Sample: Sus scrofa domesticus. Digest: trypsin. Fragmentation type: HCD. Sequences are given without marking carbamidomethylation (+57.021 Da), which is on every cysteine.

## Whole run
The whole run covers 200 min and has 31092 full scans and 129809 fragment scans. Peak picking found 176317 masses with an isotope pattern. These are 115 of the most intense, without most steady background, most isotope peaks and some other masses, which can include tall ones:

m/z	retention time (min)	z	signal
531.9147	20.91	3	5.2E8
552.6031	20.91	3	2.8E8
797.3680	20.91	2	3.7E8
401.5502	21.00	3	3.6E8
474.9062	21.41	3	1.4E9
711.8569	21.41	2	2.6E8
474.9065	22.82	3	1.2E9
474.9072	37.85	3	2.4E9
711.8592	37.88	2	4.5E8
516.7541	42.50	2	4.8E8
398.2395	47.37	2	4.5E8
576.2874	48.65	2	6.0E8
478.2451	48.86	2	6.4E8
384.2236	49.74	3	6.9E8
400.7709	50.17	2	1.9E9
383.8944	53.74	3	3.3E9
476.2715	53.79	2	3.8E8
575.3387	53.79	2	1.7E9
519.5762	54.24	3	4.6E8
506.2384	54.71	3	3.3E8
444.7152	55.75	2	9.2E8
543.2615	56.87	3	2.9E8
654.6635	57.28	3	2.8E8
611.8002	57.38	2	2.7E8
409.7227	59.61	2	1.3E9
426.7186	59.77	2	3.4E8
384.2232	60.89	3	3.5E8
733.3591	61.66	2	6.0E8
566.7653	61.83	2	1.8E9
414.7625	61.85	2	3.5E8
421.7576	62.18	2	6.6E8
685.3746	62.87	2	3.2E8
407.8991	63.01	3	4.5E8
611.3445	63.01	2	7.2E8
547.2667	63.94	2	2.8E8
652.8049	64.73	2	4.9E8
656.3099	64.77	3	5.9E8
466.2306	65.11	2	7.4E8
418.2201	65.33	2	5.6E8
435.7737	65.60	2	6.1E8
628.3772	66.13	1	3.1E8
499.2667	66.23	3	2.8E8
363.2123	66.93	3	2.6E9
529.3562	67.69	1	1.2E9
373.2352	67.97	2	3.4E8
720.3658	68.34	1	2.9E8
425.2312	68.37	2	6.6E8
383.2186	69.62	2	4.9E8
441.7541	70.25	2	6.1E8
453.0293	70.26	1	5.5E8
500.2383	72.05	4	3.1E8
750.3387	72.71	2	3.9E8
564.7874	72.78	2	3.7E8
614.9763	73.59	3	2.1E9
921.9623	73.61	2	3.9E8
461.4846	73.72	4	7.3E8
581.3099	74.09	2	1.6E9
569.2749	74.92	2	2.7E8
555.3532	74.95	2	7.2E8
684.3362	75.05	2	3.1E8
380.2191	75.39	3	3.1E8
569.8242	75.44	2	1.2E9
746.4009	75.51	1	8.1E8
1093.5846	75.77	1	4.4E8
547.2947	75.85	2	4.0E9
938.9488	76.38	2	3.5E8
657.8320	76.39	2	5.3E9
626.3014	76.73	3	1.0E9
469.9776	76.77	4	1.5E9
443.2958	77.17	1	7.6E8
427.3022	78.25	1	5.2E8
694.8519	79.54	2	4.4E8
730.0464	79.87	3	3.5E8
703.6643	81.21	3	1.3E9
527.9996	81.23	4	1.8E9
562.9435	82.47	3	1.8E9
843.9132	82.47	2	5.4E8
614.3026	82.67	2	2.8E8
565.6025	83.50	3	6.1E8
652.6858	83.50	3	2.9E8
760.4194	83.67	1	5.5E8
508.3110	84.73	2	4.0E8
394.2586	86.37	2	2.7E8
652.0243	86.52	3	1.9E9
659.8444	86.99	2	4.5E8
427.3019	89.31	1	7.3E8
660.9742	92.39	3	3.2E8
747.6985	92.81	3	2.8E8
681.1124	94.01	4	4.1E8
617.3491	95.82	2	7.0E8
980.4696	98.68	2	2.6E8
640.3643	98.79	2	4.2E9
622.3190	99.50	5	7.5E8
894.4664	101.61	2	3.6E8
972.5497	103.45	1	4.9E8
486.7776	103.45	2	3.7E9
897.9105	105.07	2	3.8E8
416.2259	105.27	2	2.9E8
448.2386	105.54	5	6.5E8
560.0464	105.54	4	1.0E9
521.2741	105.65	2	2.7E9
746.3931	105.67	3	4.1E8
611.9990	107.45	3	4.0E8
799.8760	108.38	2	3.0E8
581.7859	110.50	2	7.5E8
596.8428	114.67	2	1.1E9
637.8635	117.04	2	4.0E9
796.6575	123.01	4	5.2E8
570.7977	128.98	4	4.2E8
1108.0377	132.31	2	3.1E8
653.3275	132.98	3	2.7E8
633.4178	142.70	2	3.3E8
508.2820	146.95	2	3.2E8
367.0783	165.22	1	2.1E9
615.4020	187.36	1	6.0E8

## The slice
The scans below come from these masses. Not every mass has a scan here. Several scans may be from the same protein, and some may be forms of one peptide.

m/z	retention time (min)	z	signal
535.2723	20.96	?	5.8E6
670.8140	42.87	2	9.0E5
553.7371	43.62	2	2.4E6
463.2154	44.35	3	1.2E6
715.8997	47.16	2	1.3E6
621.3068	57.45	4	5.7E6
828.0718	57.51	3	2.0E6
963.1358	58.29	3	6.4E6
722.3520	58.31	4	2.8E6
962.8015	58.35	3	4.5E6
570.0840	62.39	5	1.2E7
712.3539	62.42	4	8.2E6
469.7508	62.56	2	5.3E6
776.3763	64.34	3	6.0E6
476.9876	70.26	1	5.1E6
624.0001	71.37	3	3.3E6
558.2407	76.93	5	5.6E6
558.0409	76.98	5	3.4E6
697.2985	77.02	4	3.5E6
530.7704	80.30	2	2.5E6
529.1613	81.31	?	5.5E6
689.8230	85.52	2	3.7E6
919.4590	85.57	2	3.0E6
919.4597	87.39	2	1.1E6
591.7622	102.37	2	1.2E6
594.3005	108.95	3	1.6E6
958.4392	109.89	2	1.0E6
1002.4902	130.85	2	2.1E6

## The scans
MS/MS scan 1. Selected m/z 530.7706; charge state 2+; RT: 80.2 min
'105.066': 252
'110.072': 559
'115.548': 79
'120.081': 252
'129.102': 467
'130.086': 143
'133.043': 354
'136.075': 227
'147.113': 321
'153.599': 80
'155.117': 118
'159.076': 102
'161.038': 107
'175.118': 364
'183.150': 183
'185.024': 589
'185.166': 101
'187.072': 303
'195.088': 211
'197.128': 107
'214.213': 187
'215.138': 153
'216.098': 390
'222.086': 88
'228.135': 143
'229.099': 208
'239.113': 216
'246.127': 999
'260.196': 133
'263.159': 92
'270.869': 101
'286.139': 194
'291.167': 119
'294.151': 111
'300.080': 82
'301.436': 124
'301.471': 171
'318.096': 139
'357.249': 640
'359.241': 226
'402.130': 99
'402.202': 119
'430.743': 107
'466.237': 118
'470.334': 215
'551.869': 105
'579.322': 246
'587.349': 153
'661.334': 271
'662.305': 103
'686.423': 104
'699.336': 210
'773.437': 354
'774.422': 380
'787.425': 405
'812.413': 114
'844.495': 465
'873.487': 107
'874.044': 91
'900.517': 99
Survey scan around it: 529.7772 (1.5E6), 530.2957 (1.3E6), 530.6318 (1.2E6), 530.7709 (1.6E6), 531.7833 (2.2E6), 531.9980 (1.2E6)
Identified fragments: 147.113: y1 +K, 260.196: y2 +L, 357.249: y3 +P, 470.334: y4 +L, 787.425: y7 +DSD, 900.517: y8 +L, 129.102: y1-H2O, 130.086: y1-NH3, 133.043: a1, 246.127: a2, 318.096: internal DSD
ID: CLDSDLPLK, very high
From: CD93 (CD93, M5DFC0)
Likely also present: SQASVLDAIR/2 at m/z 530.29, with 175.118: y1, 216.098: b2, 359.241: y3, 587.349: y5, 686.423: y6, 844.495: y8

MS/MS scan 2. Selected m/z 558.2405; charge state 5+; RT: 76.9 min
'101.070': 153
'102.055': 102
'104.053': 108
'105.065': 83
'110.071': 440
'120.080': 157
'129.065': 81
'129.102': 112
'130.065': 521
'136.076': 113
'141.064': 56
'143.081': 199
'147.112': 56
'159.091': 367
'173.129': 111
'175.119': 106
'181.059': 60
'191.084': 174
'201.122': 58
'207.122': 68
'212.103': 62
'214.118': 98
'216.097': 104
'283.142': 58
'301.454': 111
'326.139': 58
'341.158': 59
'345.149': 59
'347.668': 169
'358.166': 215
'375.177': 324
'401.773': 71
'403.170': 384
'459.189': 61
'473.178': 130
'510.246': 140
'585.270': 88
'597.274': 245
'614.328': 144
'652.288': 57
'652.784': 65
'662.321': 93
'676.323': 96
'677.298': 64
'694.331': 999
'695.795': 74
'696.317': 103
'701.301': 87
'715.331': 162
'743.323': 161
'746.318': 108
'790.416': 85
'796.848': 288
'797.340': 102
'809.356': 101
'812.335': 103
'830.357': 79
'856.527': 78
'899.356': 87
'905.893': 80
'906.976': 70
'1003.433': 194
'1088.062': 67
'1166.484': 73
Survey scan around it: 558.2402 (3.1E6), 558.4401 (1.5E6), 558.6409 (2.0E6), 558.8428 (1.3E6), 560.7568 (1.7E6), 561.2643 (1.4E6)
Identified fragments: 175.119: y1 +R, 510.246: y4 +GMF, 597.274: y5 +S, 694.331: y6 +P, 347.668: y6^2, 809.356: y7 +D, 1003.433: y9 +GH, 1166.484: y10 +Y, 652.288: y11^2 +H, 695.795: y12^2 +S, 746.318: y13^2 +T, 796.848: y14^2 +T, 905.893: y16^2 +SM, 676.323: y6-H2O, 677.298: y6-NH3, 403.170: b4-H2O, 743.323: b7-H2O, 830.357: b8-H2O, 102.055: a1, 216.097: internal SQ, 341.158: internal PGW, 473.178: internal YGHD, 101.070: immonium Q, 104.053: immonium M, 110.071: immonium H, 120.080: immonium F, 136.076: immonium Y, 159.091: immonium W, 652.784: y11^2 M+1
ID: EGPHPGWSQSMTTSHYGHDPSGMFR isolated at M+1, high; alternatively EGPHPGWSQ(+0.98)SMTTSHYGHDPSGMFR, very low
From: Tensin-1 (A0A8D1R8C1)

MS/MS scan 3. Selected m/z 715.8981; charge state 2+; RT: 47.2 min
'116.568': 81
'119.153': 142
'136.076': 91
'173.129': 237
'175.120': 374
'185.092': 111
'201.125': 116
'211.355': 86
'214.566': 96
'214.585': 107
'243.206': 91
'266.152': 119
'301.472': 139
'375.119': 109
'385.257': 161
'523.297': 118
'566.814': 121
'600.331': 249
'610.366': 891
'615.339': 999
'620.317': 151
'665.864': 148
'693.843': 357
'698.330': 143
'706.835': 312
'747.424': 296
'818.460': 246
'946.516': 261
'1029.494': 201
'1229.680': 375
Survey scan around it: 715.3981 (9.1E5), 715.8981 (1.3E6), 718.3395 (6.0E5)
Identified fragments: 175.120: y1 +R, 385.257: y3 +PI, 610.366: y5 +PQ, 747.424: y6 +H, 818.460: y7 +A, 946.516: y8 +Q, 523.297: y9^2 +V, 566.814: y10^2 +S, 1229.680: y11 +P, 615.339: y11^2, 665.864: y12^2 +T, 201.125: b2 +VT, 173.129: a2, 185.092: internal PS, 620.317: internal PSVQAH
ID: VTPSVQAHPQPIR isolated at M+1, very high
From: Tensin-1 (A0A8D1R8C1)

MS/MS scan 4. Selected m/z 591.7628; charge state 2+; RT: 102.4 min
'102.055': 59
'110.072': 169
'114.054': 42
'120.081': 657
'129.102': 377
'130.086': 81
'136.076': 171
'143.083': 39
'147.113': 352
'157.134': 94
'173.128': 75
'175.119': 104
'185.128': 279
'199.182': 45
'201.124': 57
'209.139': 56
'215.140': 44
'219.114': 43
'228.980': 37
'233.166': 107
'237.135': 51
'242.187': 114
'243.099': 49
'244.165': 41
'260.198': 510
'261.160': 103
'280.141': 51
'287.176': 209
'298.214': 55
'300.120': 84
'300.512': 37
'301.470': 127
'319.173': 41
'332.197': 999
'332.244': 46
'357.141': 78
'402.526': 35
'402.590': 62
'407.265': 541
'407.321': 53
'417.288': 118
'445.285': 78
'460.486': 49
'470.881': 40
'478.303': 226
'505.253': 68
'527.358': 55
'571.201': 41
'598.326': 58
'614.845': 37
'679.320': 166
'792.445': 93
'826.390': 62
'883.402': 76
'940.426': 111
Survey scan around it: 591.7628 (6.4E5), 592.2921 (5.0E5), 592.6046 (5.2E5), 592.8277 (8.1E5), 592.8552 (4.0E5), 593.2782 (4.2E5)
Identified fragments: 175.119: y1 +R, 319.173: y3 +GS, 505.253: y4 +W, 679.320: y6 +SS, 826.390: y7 +F, 883.402: y8 +G, 940.426: y9 +G, 114.054: b1 +(+42.01)-A, 243.099: b2 +E, 300.120: b3 +G, 357.141: b4 +G, 102.055: immonium E, 120.081: immonium F
ID: (+42.01)-AEGGFSSWGSR, very high
From: Tensin-1 (A0A8D1R8C1)

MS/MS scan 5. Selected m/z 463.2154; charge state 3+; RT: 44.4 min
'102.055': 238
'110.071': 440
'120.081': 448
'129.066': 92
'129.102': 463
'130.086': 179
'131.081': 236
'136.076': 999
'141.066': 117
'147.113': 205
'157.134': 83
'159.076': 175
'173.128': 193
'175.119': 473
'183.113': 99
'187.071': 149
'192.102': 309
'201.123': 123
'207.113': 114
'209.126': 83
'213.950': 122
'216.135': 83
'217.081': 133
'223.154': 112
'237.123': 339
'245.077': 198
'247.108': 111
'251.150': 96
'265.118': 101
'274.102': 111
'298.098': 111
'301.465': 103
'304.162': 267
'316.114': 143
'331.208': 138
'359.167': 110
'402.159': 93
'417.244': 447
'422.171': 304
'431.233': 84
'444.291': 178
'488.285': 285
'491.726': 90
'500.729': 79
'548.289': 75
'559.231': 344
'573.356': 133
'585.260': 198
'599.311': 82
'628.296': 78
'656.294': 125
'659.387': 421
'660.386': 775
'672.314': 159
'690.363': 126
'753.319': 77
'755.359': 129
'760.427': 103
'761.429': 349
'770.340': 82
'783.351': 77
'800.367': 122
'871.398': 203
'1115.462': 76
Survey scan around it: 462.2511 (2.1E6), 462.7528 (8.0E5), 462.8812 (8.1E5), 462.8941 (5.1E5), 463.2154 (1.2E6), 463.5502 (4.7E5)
Identified fragments: 147.113: y1 +K, 422.171: y3 +CD, 559.231: y4 +H, 672.314: y5 +L, 800.367: y6 +Q, 871.398: y7 +A, 500.729: y8^2 +E, 1115.462: y9 +D, 201.123: b2 +LS, 129.102: y1-H2O, 130.086: y1-NH3, 783.351: y6-NH3, 491.726: y8-H2O^2, 183.113: b2-H2O, 173.128: a2, 274.102: internal SAD, 316.114: internal ADE, 102.055: immonium E, 110.071: immonium H
ID: LSADEAQLHCDK isolated at M+1, very high
From: CD93 (CD93, M5DFC0)

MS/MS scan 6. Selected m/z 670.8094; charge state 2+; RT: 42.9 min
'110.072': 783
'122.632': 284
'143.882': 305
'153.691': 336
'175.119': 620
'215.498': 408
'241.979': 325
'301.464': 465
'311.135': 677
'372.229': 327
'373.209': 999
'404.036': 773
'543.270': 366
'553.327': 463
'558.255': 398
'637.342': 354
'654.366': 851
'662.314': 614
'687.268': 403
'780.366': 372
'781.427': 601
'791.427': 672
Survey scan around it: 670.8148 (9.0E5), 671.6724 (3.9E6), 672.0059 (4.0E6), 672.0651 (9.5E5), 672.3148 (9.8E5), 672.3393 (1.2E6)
Identified fragments: 175.119: y1 +R, 553.327: y4 +QHL, 654.366: y5 +T, 791.427: y6 +H, 543.270: y8^2 +MY, 687.268: b6, 637.342: y5-NH3, 110.072: immonium H
ID: (-17.03)-QGSMYHTQHLR, moderate
From: Tensin-1 (A0A8D1R8C1), if the peptide is right

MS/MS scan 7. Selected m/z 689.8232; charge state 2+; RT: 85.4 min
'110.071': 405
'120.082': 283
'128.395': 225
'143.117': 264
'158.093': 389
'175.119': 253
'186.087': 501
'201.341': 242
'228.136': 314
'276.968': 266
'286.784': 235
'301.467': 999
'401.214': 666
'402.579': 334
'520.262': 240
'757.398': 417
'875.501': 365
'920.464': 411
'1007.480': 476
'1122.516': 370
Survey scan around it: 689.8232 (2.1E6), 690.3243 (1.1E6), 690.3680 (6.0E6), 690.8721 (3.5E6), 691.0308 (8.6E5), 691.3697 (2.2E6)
Identified fragments: 175.119: y1 +R, 401.214: y3 +PE, 757.398: y6 +AWV, 920.464: y7 +Y, 1122.516: y9 +DS, 186.087: b2 +NA, 158.093: a2
ID: NAADSYAWVPER, very high
From: CD93 (CD93, M5DFC0)

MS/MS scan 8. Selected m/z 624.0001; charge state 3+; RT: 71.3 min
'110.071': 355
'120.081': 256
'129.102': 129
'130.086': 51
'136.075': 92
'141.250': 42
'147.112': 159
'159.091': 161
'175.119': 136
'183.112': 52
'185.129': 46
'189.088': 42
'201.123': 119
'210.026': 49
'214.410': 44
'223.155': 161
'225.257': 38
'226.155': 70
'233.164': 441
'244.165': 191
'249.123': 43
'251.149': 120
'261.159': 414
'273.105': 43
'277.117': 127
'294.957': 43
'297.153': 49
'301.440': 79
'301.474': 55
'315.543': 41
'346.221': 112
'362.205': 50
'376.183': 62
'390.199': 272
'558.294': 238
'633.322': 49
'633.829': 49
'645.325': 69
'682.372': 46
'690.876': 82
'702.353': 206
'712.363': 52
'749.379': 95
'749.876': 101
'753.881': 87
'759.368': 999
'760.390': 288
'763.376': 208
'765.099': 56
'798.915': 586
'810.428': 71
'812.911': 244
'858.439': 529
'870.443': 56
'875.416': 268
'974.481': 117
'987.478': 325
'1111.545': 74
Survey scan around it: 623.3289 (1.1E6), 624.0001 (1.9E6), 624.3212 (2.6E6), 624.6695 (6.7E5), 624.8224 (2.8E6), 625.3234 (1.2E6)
Identified fragments: 175.119: y1 +R, 760.390: y8, 875.416: y9 +N(+0.98), 974.481: y10 +V, 1111.545: y11 +H, 753.881: y15^2, 810.428: y16^2 +I, 251.149: b2 +HI, 346.221: b3-H2O, 223.155: a2, 297.153: internal PAQ, 110.071: immonium H
ID: HIIPAQVHVN(+0.98)GGALASER, high
From: Tensin-1 (A0A8D1R8C1)

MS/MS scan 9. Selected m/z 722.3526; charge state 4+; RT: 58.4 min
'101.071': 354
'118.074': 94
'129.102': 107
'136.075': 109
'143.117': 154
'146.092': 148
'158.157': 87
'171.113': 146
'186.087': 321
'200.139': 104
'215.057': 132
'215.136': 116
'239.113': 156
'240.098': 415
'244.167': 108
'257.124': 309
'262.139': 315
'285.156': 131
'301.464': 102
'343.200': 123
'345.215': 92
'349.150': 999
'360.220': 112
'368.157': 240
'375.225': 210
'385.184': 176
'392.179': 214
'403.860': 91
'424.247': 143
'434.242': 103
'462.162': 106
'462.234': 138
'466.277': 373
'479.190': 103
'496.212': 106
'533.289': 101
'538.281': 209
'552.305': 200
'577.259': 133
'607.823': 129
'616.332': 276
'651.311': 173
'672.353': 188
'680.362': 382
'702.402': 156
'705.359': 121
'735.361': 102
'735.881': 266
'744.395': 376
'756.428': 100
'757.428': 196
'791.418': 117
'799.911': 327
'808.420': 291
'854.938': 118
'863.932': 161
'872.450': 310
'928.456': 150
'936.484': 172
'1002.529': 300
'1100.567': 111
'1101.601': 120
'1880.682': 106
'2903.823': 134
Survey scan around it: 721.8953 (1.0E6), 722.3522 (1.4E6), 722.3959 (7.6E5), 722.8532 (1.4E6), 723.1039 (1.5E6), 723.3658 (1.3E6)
Identified fragments: 466.277: y4, 360.220: y6^2 +PR, 424.247: y7^2 +Q, 552.305: y9^2 +QQ, 616.332: y10^2 +Q, 680.362: y11^2 +Q, 744.395: y12^2 +Q, 808.420: y13^2 +Q, 872.450: y14^2 +Q, 936.484: y15^2 +Q, 651.311: y20^4, 171.113: b2 +GL, 285.156: b3 +N, 702.402: y6-NH3, 607.823: y10-NH3^2, 735.881: y12-NH3^2, 799.911: y13-NH3^2, 863.932: y14-NH3^2, 143.117: a2, 385.184: internal QQQ, 101.071: immonium Q
ID: GLNCWQQQQQQQQQQQQPRPPPR, very high
From: Tensin-1 (A0A8D1R8C1)

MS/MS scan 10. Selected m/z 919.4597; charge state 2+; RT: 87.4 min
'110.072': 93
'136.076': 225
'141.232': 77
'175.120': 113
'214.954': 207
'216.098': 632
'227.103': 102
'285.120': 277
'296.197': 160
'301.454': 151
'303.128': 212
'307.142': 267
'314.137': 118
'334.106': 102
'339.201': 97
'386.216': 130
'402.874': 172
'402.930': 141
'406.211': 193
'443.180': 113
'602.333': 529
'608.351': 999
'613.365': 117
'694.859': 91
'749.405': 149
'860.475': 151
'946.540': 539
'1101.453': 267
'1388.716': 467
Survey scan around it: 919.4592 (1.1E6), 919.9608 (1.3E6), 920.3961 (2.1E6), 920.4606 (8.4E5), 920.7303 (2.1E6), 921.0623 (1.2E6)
Identified fragments: 175.120: y1 +R, 608.351: y6, 946.540: y9 +PQL, 1388.716: y13, 694.859: y13^2, 216.098: b2 +SQ, 303.128: b3 +S, 285.120: b3-H2O, 227.103: internal PE, 314.137: internal PES, 339.201: internal PQL, 443.180: internal PESE
ID: SQSFPESEPQLPPAPAR, high
From: Tensin-1 (A0A8D1R8C1)

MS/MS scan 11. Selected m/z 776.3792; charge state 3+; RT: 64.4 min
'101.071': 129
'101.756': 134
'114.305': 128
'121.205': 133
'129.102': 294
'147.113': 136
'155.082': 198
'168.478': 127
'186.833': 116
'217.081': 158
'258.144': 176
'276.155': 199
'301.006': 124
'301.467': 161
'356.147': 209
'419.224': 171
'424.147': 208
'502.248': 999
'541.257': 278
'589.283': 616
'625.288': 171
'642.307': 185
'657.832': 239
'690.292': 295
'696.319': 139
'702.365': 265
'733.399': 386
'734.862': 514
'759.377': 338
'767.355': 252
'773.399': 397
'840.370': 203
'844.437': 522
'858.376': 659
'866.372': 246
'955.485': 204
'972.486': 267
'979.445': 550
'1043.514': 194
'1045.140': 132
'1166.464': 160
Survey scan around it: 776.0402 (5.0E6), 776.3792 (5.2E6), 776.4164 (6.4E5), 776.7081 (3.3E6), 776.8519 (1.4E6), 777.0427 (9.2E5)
Identified fragments: 147.113: y1 +K, 276.155: y2 +E, 502.248: y4 +PE, 589.283: y5 +S, 702.365: y6 +L, 773.399: y7 +A, 844.437: y8 +A, 972.486: y9 +Q, 657.832: y13^2, 734.862: y15^2 +PG, 217.081: b2 +TD, 690.292: b6, 858.376: b8 +PA, 129.102: y1-H2O, 258.144: y2-H2O, 955.485: y9-NH3, 840.370: b8-H2O, 155.082: internal PG, 356.147: internal PEE, 101.071: immonium Q
ID: TDKTDEPAPGPSSAQAALSPEEK isolated at M+1, high
From: Tensin-1 (A0A8D1R8C1)

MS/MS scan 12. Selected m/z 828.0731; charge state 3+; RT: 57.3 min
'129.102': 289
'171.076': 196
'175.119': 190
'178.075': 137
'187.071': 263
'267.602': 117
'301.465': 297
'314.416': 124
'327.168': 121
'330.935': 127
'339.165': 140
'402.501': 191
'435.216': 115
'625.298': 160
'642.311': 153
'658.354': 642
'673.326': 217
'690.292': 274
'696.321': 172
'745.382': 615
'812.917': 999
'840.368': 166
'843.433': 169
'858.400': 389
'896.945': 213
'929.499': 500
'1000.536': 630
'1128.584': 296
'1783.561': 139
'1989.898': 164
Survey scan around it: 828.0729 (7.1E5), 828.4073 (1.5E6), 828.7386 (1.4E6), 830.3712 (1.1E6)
Identified fragments: 175.119: y1 +R, 658.354: y5, 745.382: y6 +S, 929.499: y8 +AL, 1000.536: y9 +A, 1128.584: y10 +Q, 812.917: y16^2, 690.292: b6, 858.400: b8 +PA, 327.168: b3-H2O, 840.368: b8-H2O, 339.165: internal PGPS
ID: TDKTDEPAPGPSSAQAALSPEEKR, high
From: Tensin-1 (A0A8D1R8C1)

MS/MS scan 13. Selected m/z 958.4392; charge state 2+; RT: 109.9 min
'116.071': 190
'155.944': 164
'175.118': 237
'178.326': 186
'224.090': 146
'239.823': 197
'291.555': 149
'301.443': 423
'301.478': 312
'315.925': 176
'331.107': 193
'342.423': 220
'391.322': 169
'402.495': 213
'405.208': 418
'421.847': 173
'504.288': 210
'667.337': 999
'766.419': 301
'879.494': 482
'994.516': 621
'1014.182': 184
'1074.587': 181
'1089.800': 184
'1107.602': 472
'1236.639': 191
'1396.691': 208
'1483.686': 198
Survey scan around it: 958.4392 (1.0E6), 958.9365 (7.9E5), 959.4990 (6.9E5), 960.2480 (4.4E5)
Identified fragments: 175.118: y1 +R, 405.208: y3 +TE, 504.288: y4 +V, 667.337: y5 +Y, 766.419: y6 +V, 879.494: y7 +L, 994.516: y8 +D, 1107.602: y9 +L, 1236.639: y10 +E, 1396.691: y11 +C, 1483.686: y12 +S
ID: STEDSCELDLVYVTER, high
From: Tensin-1 (A0A8D1R8C1)

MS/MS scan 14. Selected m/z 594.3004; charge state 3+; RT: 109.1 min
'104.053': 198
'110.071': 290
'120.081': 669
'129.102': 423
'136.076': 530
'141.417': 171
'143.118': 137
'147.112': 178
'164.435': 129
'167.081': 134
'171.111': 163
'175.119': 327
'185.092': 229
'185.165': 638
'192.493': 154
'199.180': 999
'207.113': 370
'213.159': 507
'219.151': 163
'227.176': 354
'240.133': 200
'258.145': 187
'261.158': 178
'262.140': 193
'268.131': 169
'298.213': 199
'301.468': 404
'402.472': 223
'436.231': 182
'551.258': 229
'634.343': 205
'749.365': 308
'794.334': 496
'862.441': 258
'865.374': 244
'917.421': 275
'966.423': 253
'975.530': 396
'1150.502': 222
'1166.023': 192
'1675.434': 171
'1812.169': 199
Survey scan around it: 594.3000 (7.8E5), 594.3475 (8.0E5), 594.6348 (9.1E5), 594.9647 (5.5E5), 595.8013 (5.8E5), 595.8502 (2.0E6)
Identified fragments: 175.119: y1 +R, 436.231: y3 +NF, 551.258: y4 +D, 794.334: y6 +NE, 865.374: y7 +A, 966.423: y8 +T, 1150.502: y10 +PS, 227.176: b2 +II, 298.213: b3 +A, 199.180: a2, 240.133: internal AVS-H2O, 258.145: internal AVS, 120.081: immonium F
ID: IIAVSFPSTANEDNFR, very high
From: Tensin-1 (A0A8D1R8C1)

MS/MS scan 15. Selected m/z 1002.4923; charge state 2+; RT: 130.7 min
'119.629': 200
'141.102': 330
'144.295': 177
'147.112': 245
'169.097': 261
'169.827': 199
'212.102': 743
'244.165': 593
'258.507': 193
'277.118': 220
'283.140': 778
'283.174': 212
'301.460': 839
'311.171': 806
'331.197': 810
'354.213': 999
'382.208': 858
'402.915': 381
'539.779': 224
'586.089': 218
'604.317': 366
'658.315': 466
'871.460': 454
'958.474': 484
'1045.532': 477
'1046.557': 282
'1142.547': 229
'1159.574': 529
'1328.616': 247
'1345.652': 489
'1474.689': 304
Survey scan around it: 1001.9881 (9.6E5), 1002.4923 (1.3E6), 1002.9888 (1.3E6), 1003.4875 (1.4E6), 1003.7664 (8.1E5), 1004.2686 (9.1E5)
Identified fragments: 147.112: y1 +K, 244.165: y2 +P, 331.197: y3 +S, 604.317: y5 +CI, 871.460: y8 +GPL, 1045.532: y10 +SS, 1159.574: y11 +N, 1345.652: y12 +W, 1474.689: y13 +E, 169.097: b2 +AP, 283.140: b3 +N, 382.208: b4 +V, 658.315: b6 +FE, 1142.547: y11-NH3, 1328.616: y12-NH3, 141.102: a2, 354.213: a4, 212.102: internal PN, 277.118: internal FE, 311.171: internal PNV
ID: APNVFEWNSSGPLCISPK isolated at M+1, very high
From: CD93 (CD93, M5DFC0)

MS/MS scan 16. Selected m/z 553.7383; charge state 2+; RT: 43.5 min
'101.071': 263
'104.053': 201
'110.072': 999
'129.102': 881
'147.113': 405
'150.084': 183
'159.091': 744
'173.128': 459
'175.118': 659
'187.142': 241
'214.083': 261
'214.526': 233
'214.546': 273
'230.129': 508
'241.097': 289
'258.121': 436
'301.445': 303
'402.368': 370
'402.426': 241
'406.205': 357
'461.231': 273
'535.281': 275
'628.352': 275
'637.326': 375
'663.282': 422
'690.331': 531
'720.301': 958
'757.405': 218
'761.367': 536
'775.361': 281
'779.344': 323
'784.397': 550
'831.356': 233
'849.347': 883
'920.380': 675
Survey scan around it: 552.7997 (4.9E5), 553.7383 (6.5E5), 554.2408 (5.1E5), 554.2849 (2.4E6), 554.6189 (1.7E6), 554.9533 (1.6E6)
Identified fragments: 175.118: y1 +R, 406.205: y4 +GSS, 663.282: y6 +PC, 720.301: y7 +G, 849.347: y8 +E, 920.380: y9 +A, 258.121: b2 +WA, 230.129: a2, 159.091: immonium W
ID: WAEGPCGSSR, very high
From: CD93 (CD93, M5DFC0)

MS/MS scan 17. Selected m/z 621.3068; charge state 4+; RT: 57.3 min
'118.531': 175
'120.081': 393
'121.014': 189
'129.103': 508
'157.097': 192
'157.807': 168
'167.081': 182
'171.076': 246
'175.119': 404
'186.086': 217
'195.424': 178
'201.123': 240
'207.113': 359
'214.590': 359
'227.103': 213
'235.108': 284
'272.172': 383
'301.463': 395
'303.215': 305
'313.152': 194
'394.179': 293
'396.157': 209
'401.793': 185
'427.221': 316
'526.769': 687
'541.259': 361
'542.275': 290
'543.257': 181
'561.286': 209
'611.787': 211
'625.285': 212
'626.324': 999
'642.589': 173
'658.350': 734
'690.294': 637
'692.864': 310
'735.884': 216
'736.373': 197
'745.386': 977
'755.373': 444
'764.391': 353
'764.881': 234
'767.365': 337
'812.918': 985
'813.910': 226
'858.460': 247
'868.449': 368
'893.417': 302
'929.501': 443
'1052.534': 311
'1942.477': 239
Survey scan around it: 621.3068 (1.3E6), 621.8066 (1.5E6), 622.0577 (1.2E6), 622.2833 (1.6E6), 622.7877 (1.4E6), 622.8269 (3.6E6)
Same neutral mass as scan 12, at another charge and at about the same time. Recurring here: scan 12's b6, y1, y5, y6, y8 and y16^2.
Identified fragments: 175.119: y1 +R, 303.215: y2 +K, 658.350: y5 +PEE, 745.386: y6 +S, 858.460: y7 +L, 929.501: y8 +A, 735.884: y14^2, 764.391: y15^2 +G, 812.918: y16^2 +P, 542.275: y16^3, 690.294: b6, 394.179: b7^2 +P, 755.373: y15-H2O^2, 427.221: internal LSPE
ID: TDKTDEPAPGPSSAQAALSPEEKR, high
From: Tensin-1 (A0A8D1R8C1)

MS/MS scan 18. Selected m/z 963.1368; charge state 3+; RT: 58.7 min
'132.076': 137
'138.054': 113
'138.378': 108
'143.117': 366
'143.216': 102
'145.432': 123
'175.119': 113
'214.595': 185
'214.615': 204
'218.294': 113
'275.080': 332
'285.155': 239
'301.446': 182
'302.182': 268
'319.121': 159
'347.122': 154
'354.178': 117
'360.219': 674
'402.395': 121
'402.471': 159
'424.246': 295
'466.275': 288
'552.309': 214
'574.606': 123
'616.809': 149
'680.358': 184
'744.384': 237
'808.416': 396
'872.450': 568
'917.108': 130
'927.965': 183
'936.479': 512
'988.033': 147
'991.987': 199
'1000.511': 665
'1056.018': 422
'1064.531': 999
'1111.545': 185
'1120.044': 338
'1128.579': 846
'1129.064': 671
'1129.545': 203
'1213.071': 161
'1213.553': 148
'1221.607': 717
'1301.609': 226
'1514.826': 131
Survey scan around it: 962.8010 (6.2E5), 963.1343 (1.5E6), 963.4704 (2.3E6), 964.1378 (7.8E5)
Identified fragments: 175.119: y1 +R, 466.275: y4 +PPP, 360.219: y6^2 +PR, 424.246: y7^2 +Q, 552.309: y9^2 +QQ, 680.358: y11^2 +QQ, 744.384: y12^2 +Q, 808.416: y13^2 +Q, 872.450: y14^2 +Q, 936.479: y15^2 +Q, 1000.511: y16^2 +Q, 1064.531: y17^2 +Q, 1128.579: y18^2 +Q, 1221.607: y19^2 +W, 1301.609: y20^2 +C, 285.155: b3 +GLN, 927.965: y15-NH3^2, 991.987: y16-NH3^2, 1056.018: y17-NH3^2, 1120.044: y18-NH3^2, 143.117: a2, 275.080: internal NC, 354.178: internal QQP
ID: GLNCWQQQQQQQQQQQQPRPPPR isolated at M+1, very high
From: Tensin-1 (A0A8D1R8C1)

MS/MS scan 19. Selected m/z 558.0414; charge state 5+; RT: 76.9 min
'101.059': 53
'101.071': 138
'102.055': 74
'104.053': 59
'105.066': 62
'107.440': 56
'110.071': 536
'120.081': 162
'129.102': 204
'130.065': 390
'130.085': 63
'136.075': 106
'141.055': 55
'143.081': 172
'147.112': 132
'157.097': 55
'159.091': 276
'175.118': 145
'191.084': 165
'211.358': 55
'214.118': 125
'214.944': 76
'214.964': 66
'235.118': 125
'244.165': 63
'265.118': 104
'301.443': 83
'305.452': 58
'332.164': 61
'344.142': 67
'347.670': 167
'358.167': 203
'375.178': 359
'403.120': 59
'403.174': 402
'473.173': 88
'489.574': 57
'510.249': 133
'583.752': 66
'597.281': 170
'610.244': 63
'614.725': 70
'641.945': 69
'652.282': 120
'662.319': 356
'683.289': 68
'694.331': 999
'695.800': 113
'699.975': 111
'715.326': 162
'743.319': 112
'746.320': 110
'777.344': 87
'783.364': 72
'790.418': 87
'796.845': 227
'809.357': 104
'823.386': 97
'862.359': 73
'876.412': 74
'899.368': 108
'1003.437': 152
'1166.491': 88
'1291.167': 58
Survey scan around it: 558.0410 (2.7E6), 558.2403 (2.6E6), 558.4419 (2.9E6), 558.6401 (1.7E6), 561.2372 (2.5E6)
Identified fragments: 175.118: y1 +R, 510.249: y4 +GMF, 597.281: y5 +S, 694.331: y6 +P, 347.670: y6^2, 809.357: y7 +D, 1003.437: y9 +GH, 1166.491: y10 +Y, 583.752: y10^2, 652.282: y11^2 +H, 695.800: y12^2 +S, 746.320: y13^2 +T, 796.845: y14^2 +T, 862.359: y15^2 +M, 403.174: b4-H2O, 743.319: b7-H2O, 102.055: a1, 235.118: internal PH, 473.173: internal YGHD, 101.071: immonium Q, 104.053: immonium M, 110.071: immonium H, 120.081: immonium F, 136.075: immonium Y, 159.091: immonium W
ID: EGPHPGWSQSMTTSHYGHDPSGMFR, very high
From: Tensin-1 (A0A8D1R8C1)

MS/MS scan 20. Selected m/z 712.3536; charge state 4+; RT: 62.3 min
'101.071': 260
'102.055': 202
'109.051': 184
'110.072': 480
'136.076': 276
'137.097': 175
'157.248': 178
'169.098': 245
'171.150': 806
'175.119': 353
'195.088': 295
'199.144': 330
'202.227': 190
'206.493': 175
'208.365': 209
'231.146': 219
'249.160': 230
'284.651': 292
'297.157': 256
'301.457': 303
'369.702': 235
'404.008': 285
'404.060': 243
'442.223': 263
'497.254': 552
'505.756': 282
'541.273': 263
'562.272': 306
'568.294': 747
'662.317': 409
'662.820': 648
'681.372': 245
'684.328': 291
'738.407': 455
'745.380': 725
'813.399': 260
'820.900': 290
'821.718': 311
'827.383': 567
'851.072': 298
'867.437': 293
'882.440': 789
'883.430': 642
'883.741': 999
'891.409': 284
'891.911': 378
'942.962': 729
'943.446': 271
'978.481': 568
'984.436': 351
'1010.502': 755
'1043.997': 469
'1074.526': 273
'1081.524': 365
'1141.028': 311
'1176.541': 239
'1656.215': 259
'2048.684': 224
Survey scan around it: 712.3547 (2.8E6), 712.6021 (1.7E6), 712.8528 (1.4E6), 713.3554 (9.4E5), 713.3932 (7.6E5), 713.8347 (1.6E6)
Identified fragments: 175.119: y1 +R, 497.254: y4 +GHQ, 568.294: y5 +A, 284.651: y5^2, 681.372: y6 +L, 738.407: y7 +G, 369.702: y7^2, 867.437: y8 +E, 942.962: y17^2, 978.481: y18^2 +A, 1043.997: y19^2 +M, 1141.028: y21^2 +GH, 1176.541: y22^2 +A, 827.383: y23^3 +Q, 851.072: y24^3 +A, 883.430: y25^3 +P, 662.820: y25^4, 199.144: b2 +VV, 1074.526: b21-H2O^2, 171.150: a2, 169.098: internal PA, 195.088: internal GH, 297.157: internal PAQ, 562.272: internal PAQAGH, 101.071: immonium Q, 102.055: immonium E, 110.072: immonium H, 136.076: immonium Y
ID: VVPAQAGHMAPMRPSYSAQEGLAGHQR, very high
From: Tensin-1 (A0A8D1R8C1)

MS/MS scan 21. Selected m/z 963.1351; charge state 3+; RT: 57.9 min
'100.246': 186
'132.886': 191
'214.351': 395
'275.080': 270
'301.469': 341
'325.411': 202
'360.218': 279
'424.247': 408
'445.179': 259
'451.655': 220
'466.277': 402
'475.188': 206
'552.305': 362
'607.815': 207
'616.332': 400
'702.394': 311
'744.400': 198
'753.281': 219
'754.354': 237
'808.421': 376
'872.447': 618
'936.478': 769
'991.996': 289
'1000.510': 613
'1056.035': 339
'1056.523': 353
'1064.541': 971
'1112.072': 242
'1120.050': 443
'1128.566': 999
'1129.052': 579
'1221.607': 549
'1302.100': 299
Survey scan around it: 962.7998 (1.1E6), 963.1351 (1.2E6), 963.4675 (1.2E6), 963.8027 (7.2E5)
Identified fragments: 466.277: y4, 360.218: y6^2 +PR, 424.247: y7^2 +Q, 552.305: y9^2 +QQ, 616.332: y10^2 +Q, 744.400: y12^2 +QQ, 808.421: y13^2 +Q, 872.447: y14^2 +Q, 936.478: y15^2 +Q, 1000.510: y16^2 +Q, 1064.541: y17^2 +Q, 1128.566: y18^2 +Q, 1221.607: y19^2 +W, 607.815: y10-NH3^2, 991.996: y16-NH3^2, 1120.050: y18-NH3^2, 275.080: internal NC
ID: GLNCWQQQQQQQQQQQQPRPPPR isolated at M+1, very high
From: Tensin-1 (A0A8D1R8C1)

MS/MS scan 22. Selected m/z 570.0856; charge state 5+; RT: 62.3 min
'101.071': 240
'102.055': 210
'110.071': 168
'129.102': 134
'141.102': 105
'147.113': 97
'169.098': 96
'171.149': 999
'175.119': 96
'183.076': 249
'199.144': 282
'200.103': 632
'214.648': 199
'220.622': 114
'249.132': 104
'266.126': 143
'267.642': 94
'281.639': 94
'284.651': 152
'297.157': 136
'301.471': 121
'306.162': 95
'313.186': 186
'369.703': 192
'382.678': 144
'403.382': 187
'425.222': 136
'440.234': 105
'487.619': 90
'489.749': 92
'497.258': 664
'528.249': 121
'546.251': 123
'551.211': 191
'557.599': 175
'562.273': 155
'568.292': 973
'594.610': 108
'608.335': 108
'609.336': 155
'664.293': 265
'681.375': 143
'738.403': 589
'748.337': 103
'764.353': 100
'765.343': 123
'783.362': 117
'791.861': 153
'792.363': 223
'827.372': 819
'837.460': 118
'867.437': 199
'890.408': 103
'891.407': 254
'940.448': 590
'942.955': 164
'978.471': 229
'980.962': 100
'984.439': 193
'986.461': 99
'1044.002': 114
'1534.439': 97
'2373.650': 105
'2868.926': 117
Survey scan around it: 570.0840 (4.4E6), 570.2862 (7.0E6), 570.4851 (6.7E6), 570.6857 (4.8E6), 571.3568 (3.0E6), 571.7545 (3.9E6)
Same neutral mass as scan 20, in a different charge state and at about the same time. The peaks in common include scan 20's y5^2, y6, y7, y7^2, y8, y17^2, y18^2 and y19^2.
Identified fragments: 175.119: y1 +R, 440.234: y3 +HQ, 220.622: y3^2, 497.258: y4 +G, 249.132: y4^2, 568.292: y5 +A, 284.651: y5^2, 681.375: y6 +L, 738.403: y7 +G, 369.703: y7^2, 867.437: y8 +E, 942.955: y17^2, 978.471: y18^2 +A, 1044.002: y19^2 +M, 199.144: b2 +VV, 425.222: y8-H2O^2, 489.749: y9-NH3^2, 171.149: a2, 141.102: internal PA-CO, 169.098: internal PA, 266.126: internal HQ, 297.157: internal PAQ, 562.273: internal PAQAGH, 101.071: immonium Q, 102.055: immonium E, 110.071: immonium H
ID: VVPAQAGHMAPMRPSYSAQEGLAGHQR, high
From: Tensin-1 (A0A8D1R8C1)
Likely also present: AQLYIDCEK/2 at m/z 570.27, with 147.113: y1, 200.103: b2, 313.186: b3, 551.211: y4, 664.293: y5, 940.448: y7

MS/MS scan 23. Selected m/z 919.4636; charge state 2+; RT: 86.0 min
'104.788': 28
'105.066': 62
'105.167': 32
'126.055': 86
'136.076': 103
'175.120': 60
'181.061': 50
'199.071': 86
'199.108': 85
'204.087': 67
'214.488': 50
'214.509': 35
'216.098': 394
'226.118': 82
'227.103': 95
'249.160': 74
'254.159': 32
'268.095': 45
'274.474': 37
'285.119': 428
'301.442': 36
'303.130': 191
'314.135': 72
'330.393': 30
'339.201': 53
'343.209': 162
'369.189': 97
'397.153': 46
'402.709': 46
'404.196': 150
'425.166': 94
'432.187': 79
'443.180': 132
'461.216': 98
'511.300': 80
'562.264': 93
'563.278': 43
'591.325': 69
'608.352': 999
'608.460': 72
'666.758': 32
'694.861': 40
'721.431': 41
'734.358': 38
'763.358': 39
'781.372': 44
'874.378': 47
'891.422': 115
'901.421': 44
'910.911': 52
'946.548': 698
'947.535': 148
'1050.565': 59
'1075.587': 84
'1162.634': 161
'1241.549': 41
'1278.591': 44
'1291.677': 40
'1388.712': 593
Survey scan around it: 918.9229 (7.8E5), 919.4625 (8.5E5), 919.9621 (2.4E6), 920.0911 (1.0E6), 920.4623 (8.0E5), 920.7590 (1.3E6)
Same precursor as scan 10. Shared peaks include scan 10's b2, b3, y1, y6, y9, y13 and y13^2.
Identified fragments: 175.120: y1 +R, 343.209: y3 +PA, 511.300: y5 +PA, 608.352: y6 +P, 721.431: y7 +L, 946.548: y9 +PQ, 1075.587: y10 +E, 1162.634: y11 +S, 1291.677: y12 +E, 1388.712: y13 +P, 694.861: y13^2, 216.098: b2 +SQ, 303.130: b3 +S, 591.325: y6-NH3, 199.071: b2-NH3, 285.119: b3-H2O, 432.187: b4-H2O, 199.108: internal PE-CO, 226.118: internal PQ, 227.103: internal PE, 314.135: internal PES, 339.201: internal PQL, 443.180: internal PESE
ID: SQSFPESEPQLPPAPAR, high
From: Tensin-1 (A0A8D1R8C1)

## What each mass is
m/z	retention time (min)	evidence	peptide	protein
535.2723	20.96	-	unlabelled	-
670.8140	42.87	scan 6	(-17.03)-QGSMYHTQHLR (uncertain)	Tensin-1 (A0A8D1R8C1), if the peptide is right
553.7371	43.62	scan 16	WAEGPCGSSR	CD93
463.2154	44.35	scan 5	LSADEAQLHCDK isolated at M+1	CD93
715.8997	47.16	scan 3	VTPSVQAHPQPIR isolated at M+1	Tensin-1 (A0A8D1R8C1)
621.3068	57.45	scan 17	TDKTDEPAPGPSSAQAALSPEEKR	Tensin-1 (A0A8D1R8C1)
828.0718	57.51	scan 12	TDKTDEPAPGPSSAQAALSPEEKR	Tensin-1 (A0A8D1R8C1)
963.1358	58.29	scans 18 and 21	GLNCWQQQQQQQQQQQQPRPPPR isolated at M+1	Tensin-1 (A0A8D1R8C1)
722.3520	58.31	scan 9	GLNCWQQQQQQQQQQQQPRPPPR	Tensin-1 (A0A8D1R8C1)
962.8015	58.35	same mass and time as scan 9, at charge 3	GLNCWQQQQQQQQQQQQPRPPPR	Tensin-1 (A0A8D1R8C1)
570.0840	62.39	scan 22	VVPAQAGHMAPMRPSYSAQEGLAGHQR	Tensin-1 (A0A8D1R8C1)
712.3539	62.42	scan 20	VVPAQAGHMAPMRPSYSAQEGLAGHQR	Tensin-1 (A0A8D1R8C1)
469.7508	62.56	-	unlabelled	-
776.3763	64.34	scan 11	TDKTDEPAPGPSSAQAALSPEEK isolated at M+1	Tensin-1 (A0A8D1R8C1)
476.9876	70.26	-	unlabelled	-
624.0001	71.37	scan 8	HIIPAQVHVN(+0.98)GGALASER	Tensin-1 (A0A8D1R8C1)
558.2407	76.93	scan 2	EGPHPGWSQSMTTSHYGHDPSGMFR isolated at M+1	Tensin-1 (A0A8D1R8C1)
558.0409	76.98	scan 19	EGPHPGWSQSMTTSHYGHDPSGMFR	Tensin-1 (A0A8D1R8C1)
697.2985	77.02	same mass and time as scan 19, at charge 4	EGPHPGWSQSMTTSHYGHDPSGMFR	Tensin-1 (A0A8D1R8C1)
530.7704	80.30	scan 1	CLDSDLPLK	CD93
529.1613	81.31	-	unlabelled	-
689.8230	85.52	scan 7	NAADSYAWVPER	CD93
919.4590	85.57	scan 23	SQSFPESEPQLPPAPAR	Tensin-1 (A0A8D1R8C1)
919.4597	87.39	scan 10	SQSFPESEPQLPPAPAR	Tensin-1 (A0A8D1R8C1)
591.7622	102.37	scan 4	(+42.01)-AEGGFSSWGSR	Tensin-1 (A0A8D1R8C1)
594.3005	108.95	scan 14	IIAVSFPSTANEDNFR	Tensin-1 (A0A8D1R8C1)
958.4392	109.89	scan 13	STEDSCELDLVYVTER	Tensin-1 (A0A8D1R8C1)
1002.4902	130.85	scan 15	APNVFEWNSSGPLCISPK isolated at M+1	CD93

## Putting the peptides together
- Scans 1, 5, 7, 15 and 16: 5 peptides of CD93 (CD93, M5DFC0). These scans cover residues 43-54, 103-111, 159-168, 241-258 and 617-628 of its 639 residues.
- Scans 2, 3, 4, 8, 9, 10, 11, 12, 13, 14, 17, 18, 19, 20, 21, 22 and 23: 11 peptides of Tensin-1 (A0A8D1R8C1). These scans cover residues 2-12, 34-46, 53-84, 462-485, 526-543, 614-682 and 693-715 of its 1765 residues. Scan 6 may belong here too.